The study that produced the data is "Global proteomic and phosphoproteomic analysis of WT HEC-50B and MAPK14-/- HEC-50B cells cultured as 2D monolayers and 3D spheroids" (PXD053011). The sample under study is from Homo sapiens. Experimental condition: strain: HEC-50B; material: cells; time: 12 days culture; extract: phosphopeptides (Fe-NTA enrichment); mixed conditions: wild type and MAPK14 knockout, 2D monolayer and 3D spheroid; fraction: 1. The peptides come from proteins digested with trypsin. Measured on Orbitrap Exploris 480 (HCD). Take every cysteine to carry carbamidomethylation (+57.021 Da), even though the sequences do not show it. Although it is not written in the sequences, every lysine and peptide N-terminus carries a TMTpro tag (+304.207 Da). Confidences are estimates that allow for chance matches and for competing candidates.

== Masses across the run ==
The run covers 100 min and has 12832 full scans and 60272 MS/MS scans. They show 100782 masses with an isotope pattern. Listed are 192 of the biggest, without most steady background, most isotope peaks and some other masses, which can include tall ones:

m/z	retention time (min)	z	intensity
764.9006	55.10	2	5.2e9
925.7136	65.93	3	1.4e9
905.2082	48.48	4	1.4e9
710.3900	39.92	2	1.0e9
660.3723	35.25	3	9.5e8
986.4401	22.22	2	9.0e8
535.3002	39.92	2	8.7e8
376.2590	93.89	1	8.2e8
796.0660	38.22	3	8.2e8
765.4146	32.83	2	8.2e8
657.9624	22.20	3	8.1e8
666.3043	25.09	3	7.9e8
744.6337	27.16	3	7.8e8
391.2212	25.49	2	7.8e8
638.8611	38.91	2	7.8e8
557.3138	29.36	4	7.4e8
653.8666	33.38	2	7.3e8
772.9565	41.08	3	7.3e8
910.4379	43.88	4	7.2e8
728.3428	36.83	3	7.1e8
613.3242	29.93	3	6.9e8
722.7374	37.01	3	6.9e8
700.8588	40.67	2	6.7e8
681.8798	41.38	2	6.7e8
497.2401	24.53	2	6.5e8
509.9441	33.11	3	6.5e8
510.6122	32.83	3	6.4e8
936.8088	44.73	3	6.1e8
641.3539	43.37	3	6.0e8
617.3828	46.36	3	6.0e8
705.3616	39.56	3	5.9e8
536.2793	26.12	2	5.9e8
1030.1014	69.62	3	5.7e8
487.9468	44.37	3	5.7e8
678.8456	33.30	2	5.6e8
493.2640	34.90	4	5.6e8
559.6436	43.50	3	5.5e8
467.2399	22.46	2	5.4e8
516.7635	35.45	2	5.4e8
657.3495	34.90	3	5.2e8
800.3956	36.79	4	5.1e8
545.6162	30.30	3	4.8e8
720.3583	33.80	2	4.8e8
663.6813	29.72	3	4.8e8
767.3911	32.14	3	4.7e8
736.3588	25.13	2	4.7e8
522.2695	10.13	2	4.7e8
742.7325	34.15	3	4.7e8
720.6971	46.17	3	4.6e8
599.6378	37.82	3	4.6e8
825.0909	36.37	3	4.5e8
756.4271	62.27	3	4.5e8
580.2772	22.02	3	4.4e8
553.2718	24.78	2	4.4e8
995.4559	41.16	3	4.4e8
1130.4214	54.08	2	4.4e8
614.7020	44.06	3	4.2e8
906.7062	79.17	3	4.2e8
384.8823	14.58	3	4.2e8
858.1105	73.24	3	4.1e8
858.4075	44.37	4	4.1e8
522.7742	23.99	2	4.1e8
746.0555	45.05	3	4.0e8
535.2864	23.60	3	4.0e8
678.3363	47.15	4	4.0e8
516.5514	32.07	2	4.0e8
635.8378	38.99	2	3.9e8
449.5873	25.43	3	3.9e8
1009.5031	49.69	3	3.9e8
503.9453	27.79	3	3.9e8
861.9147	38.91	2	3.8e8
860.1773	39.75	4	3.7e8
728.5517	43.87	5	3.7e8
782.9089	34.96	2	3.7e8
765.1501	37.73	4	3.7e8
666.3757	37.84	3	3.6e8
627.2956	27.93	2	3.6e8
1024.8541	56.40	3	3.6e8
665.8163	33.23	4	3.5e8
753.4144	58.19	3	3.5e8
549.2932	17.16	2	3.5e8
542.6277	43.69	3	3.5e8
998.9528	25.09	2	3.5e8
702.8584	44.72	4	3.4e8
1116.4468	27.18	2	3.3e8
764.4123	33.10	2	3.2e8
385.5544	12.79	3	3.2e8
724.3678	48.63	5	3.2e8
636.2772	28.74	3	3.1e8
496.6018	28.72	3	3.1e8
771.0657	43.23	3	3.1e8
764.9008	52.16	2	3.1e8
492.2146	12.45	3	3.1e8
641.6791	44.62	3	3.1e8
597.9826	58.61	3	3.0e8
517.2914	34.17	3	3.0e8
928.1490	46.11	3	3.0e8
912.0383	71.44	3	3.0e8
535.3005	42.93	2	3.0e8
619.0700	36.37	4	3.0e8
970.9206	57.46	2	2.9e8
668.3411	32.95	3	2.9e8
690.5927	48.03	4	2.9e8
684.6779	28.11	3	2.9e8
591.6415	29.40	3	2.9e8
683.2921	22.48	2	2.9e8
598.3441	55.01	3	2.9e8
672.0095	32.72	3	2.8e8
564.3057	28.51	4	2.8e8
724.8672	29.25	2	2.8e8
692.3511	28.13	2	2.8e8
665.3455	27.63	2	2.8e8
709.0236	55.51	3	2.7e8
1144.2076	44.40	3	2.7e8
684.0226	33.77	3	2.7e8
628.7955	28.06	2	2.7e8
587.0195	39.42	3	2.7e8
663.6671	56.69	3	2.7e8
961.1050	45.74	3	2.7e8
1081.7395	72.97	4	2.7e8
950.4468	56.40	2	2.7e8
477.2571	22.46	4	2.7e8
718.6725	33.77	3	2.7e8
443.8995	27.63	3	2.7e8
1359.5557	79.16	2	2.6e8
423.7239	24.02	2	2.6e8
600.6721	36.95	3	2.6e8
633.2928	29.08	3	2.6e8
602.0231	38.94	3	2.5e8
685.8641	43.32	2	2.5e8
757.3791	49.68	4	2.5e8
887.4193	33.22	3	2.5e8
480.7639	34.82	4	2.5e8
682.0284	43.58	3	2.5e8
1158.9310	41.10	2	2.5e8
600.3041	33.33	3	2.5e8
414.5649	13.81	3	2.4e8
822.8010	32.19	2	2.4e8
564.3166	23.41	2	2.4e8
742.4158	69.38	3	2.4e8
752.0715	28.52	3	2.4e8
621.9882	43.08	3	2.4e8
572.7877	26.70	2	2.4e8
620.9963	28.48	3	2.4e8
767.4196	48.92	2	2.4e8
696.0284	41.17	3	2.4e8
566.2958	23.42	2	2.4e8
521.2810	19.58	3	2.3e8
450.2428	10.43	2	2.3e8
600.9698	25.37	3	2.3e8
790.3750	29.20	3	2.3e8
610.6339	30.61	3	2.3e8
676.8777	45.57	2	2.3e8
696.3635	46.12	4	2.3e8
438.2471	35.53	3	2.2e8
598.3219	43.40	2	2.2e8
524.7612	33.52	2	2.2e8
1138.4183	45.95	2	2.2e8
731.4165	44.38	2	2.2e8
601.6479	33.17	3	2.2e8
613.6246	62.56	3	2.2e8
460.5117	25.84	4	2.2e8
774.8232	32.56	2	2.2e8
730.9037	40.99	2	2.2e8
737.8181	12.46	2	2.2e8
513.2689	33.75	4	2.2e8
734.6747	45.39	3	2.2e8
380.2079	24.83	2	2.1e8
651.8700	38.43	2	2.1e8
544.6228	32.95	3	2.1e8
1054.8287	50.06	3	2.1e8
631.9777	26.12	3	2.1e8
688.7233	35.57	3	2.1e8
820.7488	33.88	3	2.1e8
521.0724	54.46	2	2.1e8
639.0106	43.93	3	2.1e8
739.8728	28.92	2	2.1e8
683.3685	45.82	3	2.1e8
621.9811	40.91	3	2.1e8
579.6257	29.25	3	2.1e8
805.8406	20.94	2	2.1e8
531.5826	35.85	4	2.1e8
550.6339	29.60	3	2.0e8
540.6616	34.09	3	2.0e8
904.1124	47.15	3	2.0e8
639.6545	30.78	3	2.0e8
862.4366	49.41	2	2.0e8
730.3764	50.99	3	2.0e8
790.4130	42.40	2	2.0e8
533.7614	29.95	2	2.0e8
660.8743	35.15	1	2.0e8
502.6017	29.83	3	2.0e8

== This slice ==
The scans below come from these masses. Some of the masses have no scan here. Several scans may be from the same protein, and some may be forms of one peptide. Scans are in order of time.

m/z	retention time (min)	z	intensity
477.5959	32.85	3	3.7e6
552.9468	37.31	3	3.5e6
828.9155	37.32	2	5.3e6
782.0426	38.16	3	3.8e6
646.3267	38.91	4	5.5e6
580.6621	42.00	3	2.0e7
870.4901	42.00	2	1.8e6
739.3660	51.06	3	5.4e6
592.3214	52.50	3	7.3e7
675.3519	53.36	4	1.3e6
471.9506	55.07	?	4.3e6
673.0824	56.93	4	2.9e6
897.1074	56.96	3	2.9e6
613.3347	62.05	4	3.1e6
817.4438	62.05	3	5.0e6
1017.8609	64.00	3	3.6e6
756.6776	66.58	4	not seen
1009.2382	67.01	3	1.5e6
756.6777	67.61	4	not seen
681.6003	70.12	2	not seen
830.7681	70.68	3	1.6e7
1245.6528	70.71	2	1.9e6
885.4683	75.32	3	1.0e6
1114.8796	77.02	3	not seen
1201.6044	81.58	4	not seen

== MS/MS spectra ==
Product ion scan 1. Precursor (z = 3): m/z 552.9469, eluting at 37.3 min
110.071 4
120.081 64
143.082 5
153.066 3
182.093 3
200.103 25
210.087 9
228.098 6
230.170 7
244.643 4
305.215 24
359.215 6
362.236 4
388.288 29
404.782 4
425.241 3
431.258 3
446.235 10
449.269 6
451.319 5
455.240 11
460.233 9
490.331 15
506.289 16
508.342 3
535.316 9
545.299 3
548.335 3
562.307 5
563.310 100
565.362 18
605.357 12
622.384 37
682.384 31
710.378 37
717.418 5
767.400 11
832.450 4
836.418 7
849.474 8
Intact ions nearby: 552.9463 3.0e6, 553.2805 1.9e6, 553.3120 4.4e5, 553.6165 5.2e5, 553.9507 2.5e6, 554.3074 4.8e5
Top hit: GSGGFGS[+79.9663]TGKN
Estimated probability: 95%
Lower-ranked matches: none
Peak identities:
mz,ion
565.362,y_2
622.384,y_3
362.236,b_1
449.269,b_2
506.289,b_3
563.310,b_4
710.378,b_5
767.400,b_6
548.335,y_2-NH3
605.357,y_3-NH3
849.474,y_6-H3PO4
425.241,y_6-H3PO4++
431.258,b_2-H2O
545.299,b_4-H2O
836.418,b_7-H3PO4
535.316,a_4
682.384,a_5
490.331,int(GK)
120.081,imm F
305.215,intact tag

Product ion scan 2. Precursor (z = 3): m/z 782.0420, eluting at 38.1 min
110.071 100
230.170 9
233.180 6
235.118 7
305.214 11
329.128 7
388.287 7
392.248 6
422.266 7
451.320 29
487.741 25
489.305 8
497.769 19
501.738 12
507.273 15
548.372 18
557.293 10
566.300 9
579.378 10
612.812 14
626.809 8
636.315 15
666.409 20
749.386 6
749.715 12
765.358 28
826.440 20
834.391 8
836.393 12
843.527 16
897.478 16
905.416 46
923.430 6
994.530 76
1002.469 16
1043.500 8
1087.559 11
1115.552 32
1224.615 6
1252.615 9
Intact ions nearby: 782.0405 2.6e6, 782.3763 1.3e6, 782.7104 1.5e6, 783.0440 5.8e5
Top hit: SDEEAS[+79.9663]PLHPACSQK
Estimated probability: 99%
Lower-ranked matches: none
Peak identities:
mz,ion
451.320,y_1
579.378,y_2
666.409,y_3
826.440,y_4
897.478,y_5
994.530,y_6
497.769,y_6++
566.300,y_7++
392.248,b_1
507.273,b_2
636.315,b_3
765.358,b_4
836.393,b_5
557.293,y_7-H2O++
905.416,b_6-H3PO4
1002.469,b_7-H3PO4
1115.552,b_8-H3PO4
1252.615,b_9-H3PO4
626.809,b_9-H3PO4++
834.391,b_13-H3PO4++
749.386,parent-H3PO4+++
235.118,int(HP)
329.128,int(PAC)
110.071,imm H
305.214,intact tag
749.715,parent-H3PO4+++ M+1

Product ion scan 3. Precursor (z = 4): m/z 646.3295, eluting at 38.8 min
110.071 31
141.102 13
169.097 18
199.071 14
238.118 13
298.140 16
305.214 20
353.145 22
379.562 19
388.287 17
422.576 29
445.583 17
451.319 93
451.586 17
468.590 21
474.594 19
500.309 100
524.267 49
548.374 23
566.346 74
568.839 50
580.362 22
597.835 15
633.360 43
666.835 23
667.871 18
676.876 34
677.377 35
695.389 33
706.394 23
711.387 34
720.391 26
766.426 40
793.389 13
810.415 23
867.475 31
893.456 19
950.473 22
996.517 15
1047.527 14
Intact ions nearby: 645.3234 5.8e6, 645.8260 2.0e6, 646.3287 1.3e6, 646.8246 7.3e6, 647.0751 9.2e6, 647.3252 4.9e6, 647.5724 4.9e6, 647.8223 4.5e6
Top hit: not identified

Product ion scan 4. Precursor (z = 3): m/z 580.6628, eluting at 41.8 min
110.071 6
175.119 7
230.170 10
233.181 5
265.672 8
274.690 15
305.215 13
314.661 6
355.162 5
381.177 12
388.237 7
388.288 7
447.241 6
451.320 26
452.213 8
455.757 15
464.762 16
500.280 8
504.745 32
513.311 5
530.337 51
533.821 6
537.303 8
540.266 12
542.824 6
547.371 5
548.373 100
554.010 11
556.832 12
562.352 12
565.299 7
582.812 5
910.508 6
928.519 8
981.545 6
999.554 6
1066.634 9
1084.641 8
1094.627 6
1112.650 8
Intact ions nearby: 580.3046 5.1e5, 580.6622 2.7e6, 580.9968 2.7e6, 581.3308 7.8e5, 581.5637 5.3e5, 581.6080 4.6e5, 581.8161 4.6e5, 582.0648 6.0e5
Top hit: RS[+79.9663]PPADAIPK
Estimated probability: 99%
Lower-ranked matches: none
Peak identities:
mz,ion
451.320,y_1
548.373,y_2
274.690,y_2++
556.832,y_8++
314.661,b_2++
504.745,b_6++
540.266,b_7++
530.337,b_2-H3PO4
265.672,b_2-H3PO4++
910.508,b_6-H3PO4
455.757,b_6-H3PO4++
981.545,b_7-H3PO4
1094.627,b_8-H3PO4
355.162,int(PADA)
381.177,int(PPAD)
452.213,int(PPADA)
565.299,int(PPADAI)
305.215,intact tag

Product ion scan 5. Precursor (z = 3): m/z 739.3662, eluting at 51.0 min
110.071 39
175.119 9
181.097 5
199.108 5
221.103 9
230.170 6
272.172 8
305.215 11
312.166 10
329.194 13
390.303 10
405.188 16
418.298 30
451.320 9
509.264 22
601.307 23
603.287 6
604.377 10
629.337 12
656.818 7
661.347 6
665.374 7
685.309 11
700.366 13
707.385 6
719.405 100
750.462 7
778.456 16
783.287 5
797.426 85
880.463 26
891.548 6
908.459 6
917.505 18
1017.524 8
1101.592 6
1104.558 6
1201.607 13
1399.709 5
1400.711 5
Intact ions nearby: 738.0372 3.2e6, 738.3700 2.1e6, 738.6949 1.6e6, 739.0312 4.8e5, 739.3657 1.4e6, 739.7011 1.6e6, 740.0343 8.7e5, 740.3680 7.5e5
Top hit: IWDPTPSHT[+79.9663]PAGAATPGR
Estimated probability: 99%
Lower-ranked matches: none
Peak identities:
mz,ion
175.119,y_1
329.194,y_3
629.337,y_7
797.426,y_9
418.298,b_1
604.377,b_2
719.405,b_3
917.505,b_5
1101.592,b_7
312.166,y_3-NH3
880.463,y_10-H3PO4
1017.524,y_11-H3PO4
509.264,y_11-H3PO4++
1104.558,y_12-H3PO4
1201.607,y_13-H3PO4
601.307,y_13-H3PO4++
1399.709,y_15-H3PO4
661.347,b_9-H3PO4++
390.303,a_1
181.097,int(PT-H2O)
199.108,int(PT)
110.071,imm H
305.215,intact tag
1400.711,y_15-H3PO4 M+1

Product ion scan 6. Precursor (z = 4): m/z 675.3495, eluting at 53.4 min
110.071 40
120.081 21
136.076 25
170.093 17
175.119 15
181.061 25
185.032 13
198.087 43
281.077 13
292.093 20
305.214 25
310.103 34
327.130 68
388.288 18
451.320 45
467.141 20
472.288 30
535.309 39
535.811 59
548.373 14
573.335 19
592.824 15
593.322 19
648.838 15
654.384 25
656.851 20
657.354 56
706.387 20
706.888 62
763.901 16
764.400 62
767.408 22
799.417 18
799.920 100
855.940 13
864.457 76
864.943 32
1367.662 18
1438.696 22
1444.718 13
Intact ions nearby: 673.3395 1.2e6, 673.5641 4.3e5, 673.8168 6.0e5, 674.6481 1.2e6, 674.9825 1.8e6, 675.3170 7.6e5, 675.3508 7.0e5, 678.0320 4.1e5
Top hit: KLS[+79.9663]SWDQAETPGHTPSLR
Estimated probability: 50%
Lower-ranked matches: KLSS[+79.9663]WDQAETPGHTPSLR (40%); something unlisted (10%)
Too few site-determining ions to place the modification firmly.
Peak identities (first sequence):
mz,ion
175.119,y_1
472.288,y_4
573.335,y_5
654.384,b_6-H3PO4++
110.071,imm H
305.214,intact tag

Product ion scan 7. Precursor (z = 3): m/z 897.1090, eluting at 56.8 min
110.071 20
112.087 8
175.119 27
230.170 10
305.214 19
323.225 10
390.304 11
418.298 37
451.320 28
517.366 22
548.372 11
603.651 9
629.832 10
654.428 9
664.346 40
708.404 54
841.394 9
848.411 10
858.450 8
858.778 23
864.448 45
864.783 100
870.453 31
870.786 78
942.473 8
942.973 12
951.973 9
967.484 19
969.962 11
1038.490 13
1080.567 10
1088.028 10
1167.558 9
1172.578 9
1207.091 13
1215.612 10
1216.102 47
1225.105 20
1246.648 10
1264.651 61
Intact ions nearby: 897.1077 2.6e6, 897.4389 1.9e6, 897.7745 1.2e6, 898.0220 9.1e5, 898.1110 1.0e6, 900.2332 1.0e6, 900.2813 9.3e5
Top hit: LVHSGSGCRS[+79.9663]PSLGSDLTFATR
Estimated probability: 90%
Lower-ranked matches: none
Peak identities:
mz,ion
175.119,y_1
708.404,y_6
967.484,y_9
1080.567,y_10
1264.651,y_12
418.298,b_1
517.366,b_2
654.428,b_3
629.832,b_9++
1246.648,y_12-H2O
664.346,b_10-H3PO4++
942.473,b_16-H3PO4++
390.304,a_1
864.448,parent-H3PO4+++
110.071,imm H
112.087,imm R-NH3
305.214,intact tag
864.783,parent-H3PO4+++ M+1
942.973,b_16-H3PO4++ M+1

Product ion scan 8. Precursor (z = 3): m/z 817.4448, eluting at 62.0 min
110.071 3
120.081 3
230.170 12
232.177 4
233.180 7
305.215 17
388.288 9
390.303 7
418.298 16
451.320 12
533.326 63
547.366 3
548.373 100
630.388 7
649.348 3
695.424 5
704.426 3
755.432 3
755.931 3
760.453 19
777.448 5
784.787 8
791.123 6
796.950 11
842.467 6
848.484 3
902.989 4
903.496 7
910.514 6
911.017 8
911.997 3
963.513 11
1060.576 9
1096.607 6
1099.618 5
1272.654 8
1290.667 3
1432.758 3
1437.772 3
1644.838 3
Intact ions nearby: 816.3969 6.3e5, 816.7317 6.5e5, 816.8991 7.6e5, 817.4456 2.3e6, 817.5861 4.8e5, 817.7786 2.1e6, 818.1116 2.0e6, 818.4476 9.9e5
Top hit: LDPFADGGKT[+79.9663]PDPK
Estimated probability: 99%
Lower-ranked matches: none
Peak identities:
mz,ion
451.320,y_1
548.373,y_2
760.453,y_4
418.298,b_1
533.326,b_2
777.448,b_4
848.484,b_5
963.513,b_6
755.432,b_9++
695.424,y_8-H3PO4++
910.514,y_12-H3PO4++
796.950,b_10-H3PO4++
902.989,b_12-H3PO4++
390.303,a_1
784.787,parent-H3PO4+++
120.081,imm F
305.215,intact tag
755.931,b_9++ M+1
903.496,b_12-H3PO4++ M+1
911.017,y_12-H3PO4++ M+1

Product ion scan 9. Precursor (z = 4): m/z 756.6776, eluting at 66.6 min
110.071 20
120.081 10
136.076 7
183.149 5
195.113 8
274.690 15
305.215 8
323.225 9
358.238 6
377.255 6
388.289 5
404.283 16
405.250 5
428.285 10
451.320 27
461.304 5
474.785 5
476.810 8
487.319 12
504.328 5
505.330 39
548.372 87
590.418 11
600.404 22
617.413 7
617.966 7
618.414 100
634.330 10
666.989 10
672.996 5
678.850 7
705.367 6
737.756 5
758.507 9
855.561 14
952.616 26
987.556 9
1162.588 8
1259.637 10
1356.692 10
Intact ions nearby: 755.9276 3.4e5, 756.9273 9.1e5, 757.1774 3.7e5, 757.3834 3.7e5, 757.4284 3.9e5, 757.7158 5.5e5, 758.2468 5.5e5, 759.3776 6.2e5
Top hit: VTIPPPSSSVAISNHVT[+79.9663]PPPIPK
Estimated probability: 25%
Lower-ranked matches: VTIPPPS[+79.9663]SSVAISNHVTPPPIPK (15%); VTIPPPSS[+79.9663]SVAISNHVTPPPIPK (15%); VTIPPPSSS[+79.9663]VAISNHVTPPPIPK (15%); something unlisted (30%)
Too few site-determining ions to place the modification firmly.
Peak identities (first sequence):
mz,ion
451.320,y_1
548.372,y_2
274.690,y_2++
758.507,y_4
855.561,y_5
428.285,y_5++
952.616,y_6
476.810,y_6++
404.283,b_1
505.330,b_2
618.414,b_3
487.319,b_2-H2O
600.404,b_3-H2O
987.556,b_17-H3PO4++
590.418,a_3
195.113,int(PP)
405.250,int(IPPP)
110.071,imm H
305.215,intact tag

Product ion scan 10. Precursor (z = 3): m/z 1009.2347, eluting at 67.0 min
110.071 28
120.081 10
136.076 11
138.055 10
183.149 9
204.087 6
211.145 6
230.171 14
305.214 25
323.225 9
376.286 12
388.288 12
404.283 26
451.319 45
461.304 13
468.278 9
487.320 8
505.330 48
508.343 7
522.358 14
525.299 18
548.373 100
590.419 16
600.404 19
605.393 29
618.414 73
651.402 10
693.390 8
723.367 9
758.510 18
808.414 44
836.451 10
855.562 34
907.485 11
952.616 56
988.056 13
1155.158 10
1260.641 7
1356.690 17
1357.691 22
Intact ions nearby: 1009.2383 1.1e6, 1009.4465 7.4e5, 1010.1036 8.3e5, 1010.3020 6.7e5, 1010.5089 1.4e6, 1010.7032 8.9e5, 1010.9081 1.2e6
Top hit: VTIPPPSSSVAISNHVT[+79.9663]PPPIPK via the M+2 peak
Estimated probability: 25%
Lower-ranked matches: VTIPPPS[+79.9663]SSVAISNHVTPPPIPK via the M+2 peak (20%); VTIPPPSS[+79.9663]SVAISNHVTPPPIPK via the M+2 peak (20%); VTIPPPSSS[+79.9663]VAISNHVTPPPIPK via the M+2 peak (15%); something unlisted (20%)
Too few site-determining ions to place the modification firmly.
Peak identities (first sequence):
mz,ion
451.319,y_1
548.373,y_2
758.510,y_4
855.562,y_5
952.616,y_6
404.283,b_1
505.330,b_2
618.414,b_3
487.320,b_2-H2O
600.404,b_3-H2O
376.286,a_1
590.419,a_3
183.149,int(IP-CO)
211.145,int(IP)
110.071,imm H
305.214,intact tag

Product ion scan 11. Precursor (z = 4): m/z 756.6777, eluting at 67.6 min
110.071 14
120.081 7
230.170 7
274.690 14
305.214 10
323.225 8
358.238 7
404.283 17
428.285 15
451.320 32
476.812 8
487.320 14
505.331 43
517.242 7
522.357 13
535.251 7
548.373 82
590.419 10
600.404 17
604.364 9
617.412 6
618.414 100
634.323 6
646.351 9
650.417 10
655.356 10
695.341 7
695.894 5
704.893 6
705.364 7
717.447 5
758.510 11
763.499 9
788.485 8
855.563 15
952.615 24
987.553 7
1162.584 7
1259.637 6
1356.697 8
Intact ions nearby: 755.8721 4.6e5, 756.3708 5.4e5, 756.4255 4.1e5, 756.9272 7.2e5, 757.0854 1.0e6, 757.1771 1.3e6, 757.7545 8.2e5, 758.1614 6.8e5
Top hit: VTIPPPSSSVAISNHVT[+79.9663]PPPIPK
Estimated probability: 25%
Lower-ranked matches: VTIPPPS[+79.9663]SSVAISNHVTPPPIPK (15%); VTIPPPSS[+79.9663]SVAISNHVTPPPIPK (15%); VTIPPPSSS[+79.9663]VAISNHVTPPPIPK (15%); something unlisted (30%)
Too few site-determining ions to place the modification firmly.
Peak identities (first sequence):
mz,ion
451.320,y_1
548.373,y_2
274.690,y_2++
758.510,y_4
855.563,y_5
428.285,y_5++
952.615,y_6
476.812,y_6++
404.283,b_1
505.331,b_2
618.414,b_3
487.320,b_2-H2O
600.404,b_3-H2O
987.553,b_17-H3PO4++
590.419,a_3
110.071,imm H
305.214,intact tag

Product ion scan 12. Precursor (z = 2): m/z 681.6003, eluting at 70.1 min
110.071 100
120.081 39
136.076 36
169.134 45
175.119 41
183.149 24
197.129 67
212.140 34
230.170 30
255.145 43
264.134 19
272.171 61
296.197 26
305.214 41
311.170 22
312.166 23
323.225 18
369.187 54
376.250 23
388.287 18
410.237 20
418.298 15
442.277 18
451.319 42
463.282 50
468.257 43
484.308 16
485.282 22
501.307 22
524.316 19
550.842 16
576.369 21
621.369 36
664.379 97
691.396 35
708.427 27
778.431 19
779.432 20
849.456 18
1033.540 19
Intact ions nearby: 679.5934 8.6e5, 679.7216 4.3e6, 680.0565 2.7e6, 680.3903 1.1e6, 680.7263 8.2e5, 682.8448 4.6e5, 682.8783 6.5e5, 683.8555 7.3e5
Top hit: no confident match

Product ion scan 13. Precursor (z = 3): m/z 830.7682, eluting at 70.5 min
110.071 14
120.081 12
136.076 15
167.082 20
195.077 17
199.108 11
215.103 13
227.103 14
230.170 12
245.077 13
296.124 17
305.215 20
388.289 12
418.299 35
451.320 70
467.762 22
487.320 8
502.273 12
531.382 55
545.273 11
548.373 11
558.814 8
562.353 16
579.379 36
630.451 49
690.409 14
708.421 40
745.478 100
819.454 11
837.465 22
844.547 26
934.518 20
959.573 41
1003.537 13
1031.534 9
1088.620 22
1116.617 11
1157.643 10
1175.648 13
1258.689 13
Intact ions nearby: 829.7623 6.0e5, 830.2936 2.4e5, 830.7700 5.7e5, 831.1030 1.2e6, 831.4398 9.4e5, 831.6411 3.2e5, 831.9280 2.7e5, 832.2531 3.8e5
Top hit: LLVDVDESTLS[+79.9663]PEEQK
Estimated probability: 99%
Lower-ranked matches: none
Peak identities:
mz,ion
451.320,y_1
579.379,y_2
708.421,y_3
837.465,y_4
934.518,y_5
467.762,y_5++
418.299,b_1
531.382,b_2
630.451,b_3
745.478,b_4
844.547,b_5
959.573,b_6
1088.620,b_7
1175.648,b_8
562.353,y_2-NH3
690.409,y_3-H2O
819.454,y_4-H2O
1003.537,y_6-H3PO4
502.273,y_6-H3PO4++
1116.617,y_7-H3PO4
558.814,y_7-H3PO4++
1157.643,b_8-H2O
1258.689,b_9-H2O
199.108,int(PE-CO)
215.103,int(VD)
227.103,int(PE)
245.077,int(DE)
305.215,intact tag

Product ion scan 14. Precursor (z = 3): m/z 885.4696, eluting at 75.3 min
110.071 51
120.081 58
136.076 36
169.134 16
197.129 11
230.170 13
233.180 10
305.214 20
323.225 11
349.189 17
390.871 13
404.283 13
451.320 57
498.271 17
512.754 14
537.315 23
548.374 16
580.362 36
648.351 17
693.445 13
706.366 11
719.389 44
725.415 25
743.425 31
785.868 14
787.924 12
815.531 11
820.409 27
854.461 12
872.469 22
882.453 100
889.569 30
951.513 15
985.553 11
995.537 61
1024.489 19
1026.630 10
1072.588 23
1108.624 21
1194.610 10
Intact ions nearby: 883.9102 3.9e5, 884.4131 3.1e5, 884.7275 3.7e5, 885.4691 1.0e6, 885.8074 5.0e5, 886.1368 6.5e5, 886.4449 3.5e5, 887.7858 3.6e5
Top hit: VEDAYILTCNVSLEYEK
Estimated probability: 99%
Lower-ranked matches: none
Peak identities:
mz,ion
451.320,y_1
580.362,y_2
743.425,y_3
872.469,y_4
985.553,y_5
1072.588,y_6
404.283,b_1
648.351,b_3
719.389,b_4
882.453,b_5
995.537,b_6
1108.624,b_7
725.415,y_3-H2O
854.461,y_4-H2O
136.076,imm Y
305.214,intact tag

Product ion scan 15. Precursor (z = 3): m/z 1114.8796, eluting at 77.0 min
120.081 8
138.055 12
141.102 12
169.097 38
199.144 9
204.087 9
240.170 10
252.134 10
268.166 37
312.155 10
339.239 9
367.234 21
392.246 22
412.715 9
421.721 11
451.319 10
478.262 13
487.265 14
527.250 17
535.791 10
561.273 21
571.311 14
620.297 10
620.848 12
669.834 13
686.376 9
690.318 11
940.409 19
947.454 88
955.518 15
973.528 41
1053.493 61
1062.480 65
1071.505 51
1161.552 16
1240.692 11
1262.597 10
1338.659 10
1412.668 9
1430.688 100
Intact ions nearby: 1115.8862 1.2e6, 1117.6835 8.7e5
Top hit: SPS[+79.9663]QSSLPAVVVETFPATVNGTVEGGSGAGR
Estimated probability: 30%
Lower-ranked matches: SPSQS[+79.9663]SLPAVVVETFPATVNGTVEGGSGAGR (25%); something unlisted (45%)
Too few site-determining ions to place the modification firmly.
Peak identities (first sequence):
mz,ion
561.273,y_7
690.318,y_8
947.454,y_11
392.246,b_1
1071.505,b_7
1338.659,b_10
1412.668,y_16-NH3
686.376,b_4-H3PO4
940.409,b_6-H2O
973.528,b_7-H3PO4
1053.493,b_7-H2O
1240.692,b_10-H3PO4
141.102,int(PA-CO)
169.097,int(PA)
199.144,int(VV)
268.166,int(PAV)
367.234,int(PAVV)
120.081,imm F

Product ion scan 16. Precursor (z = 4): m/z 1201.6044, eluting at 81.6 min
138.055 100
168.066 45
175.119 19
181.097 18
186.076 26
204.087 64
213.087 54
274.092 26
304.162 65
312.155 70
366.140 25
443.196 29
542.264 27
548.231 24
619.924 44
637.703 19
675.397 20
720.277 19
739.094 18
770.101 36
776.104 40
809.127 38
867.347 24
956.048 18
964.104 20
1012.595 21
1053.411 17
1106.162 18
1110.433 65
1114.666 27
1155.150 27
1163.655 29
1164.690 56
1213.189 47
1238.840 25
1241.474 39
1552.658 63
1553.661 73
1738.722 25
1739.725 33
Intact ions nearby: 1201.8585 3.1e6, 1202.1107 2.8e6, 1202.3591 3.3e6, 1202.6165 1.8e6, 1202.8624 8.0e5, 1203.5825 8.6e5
Top hit: KKS[+79.9663]PASTFALSSQVPDVMVVGEPTLMGGEFGDEDER
Estimated probability: 90%
Lower-ranked matches: none
Peak identities:
mz,ion
175.119,y_1
304.162,y_2
548.231,y_4
720.277,y_6
867.347,y_7
1053.411,y_9
1110.433,y_10
1241.474,y_11
1552.658,y_14
1738.722,y_16
956.048,b_9++
637.703,b_9+++
1012.595,b_10++
675.397,b_10+++
1163.655,b_13++
776.104,b_13+++
1213.189,b_14++
809.127,b_14+++
1238.840,b_3-H3PO4
619.924,b_3-H3PO4++
1114.666,b_13-H3PO4++
1155.150,b_13-NH3++
213.087,int(PD)
312.155,int(VPD)
443.196,int(PDVM)
542.264,int(PDVMV)
1553.661,y_14 M+1
1739.725,y_16 M+1

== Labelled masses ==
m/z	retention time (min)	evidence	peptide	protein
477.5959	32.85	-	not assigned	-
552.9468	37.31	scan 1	GSGGFGS[+79.9663]TGKN	DUT (or a close relative)
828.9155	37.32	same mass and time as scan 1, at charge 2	GSGGFGS[+79.9663]TGKN	DUT (or a close relative)
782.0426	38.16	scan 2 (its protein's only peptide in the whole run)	SDEEAS[+79.9663]PLHPACSQK	PLEKHM2 (rests on one peptide)
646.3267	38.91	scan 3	not assigned	-
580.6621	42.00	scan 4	RS[+79.9663]PPADAIPK	RCC1
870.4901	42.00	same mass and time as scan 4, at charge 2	RS[+79.9663]PPADAIPK	RCC1
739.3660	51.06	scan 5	IWDPTPSHT[+79.9663]PAGAATPGR	SF3B1
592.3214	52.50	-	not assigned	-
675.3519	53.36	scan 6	KLS[+79.9663]SWDQAETPGHTPSLR (site uncertain)	SF3B1
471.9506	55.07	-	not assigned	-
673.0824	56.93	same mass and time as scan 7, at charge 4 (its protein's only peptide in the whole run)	LVHSGSGCRS[+79.9663]PSLGSDLTFATR	SNTB2 (rests on one peptide)
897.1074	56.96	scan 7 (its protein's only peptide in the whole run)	LVHSGSGCRS[+79.9663]PSLGSDLTFATR	SNTB2 (rests on one peptide)
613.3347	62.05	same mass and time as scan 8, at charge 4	LDPFADGGKT[+79.9663]PDPK	SF3B1
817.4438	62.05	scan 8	LDPFADGGKT[+79.9663]PDPK	SF3B1
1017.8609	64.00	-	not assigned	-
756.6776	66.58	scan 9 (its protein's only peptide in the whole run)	VTIPPPSSSVAISNHVT[+79.9663]PPPIPK (only a guess)	NECAP1, if the peptide is right (rests on one peptide)
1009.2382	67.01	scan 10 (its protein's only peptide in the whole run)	VTIPPPSSSVAISNHVT[+79.9663]PPPIPK via the M+2 peak (only a guess)	NECAP1, if the peptide is right (rests on one peptide)
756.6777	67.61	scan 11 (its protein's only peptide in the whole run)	VTIPPPSSSVAISNHVT[+79.9663]PPPIPK (only a guess)	NECAP1, if the peptide is right (rests on one peptide)
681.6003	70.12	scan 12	not assigned	-
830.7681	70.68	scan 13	LLVDVDESTLS[+79.9663]PEEQK	SF3B1
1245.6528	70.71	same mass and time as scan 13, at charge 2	LLVDVDESTLS[+79.9663]PEEQK	SF3B1
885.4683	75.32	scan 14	VEDAYILTCNVSLEYEK	CCT6A
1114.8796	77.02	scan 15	SPS[+79.9663]QSSLPAVVVETFPATVNGTVEGGSGAGR (only a guess)	a variant or close relative of BIN1, if the peptide is right
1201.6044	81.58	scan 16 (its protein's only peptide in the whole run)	KKS[+79.9663]PASTFALSSQVPDVMVVGEPTLMGGEFGDEDER	LDB1 (rests on one peptide)

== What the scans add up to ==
- Scans 5, 6, 8 and 13: 4 peptides of Splicing factor 3B subunit 1 (SF3B1, O75533). These scans cover residues 133-146, 214-231, 253-270 and 478-493 of its 1304 residues.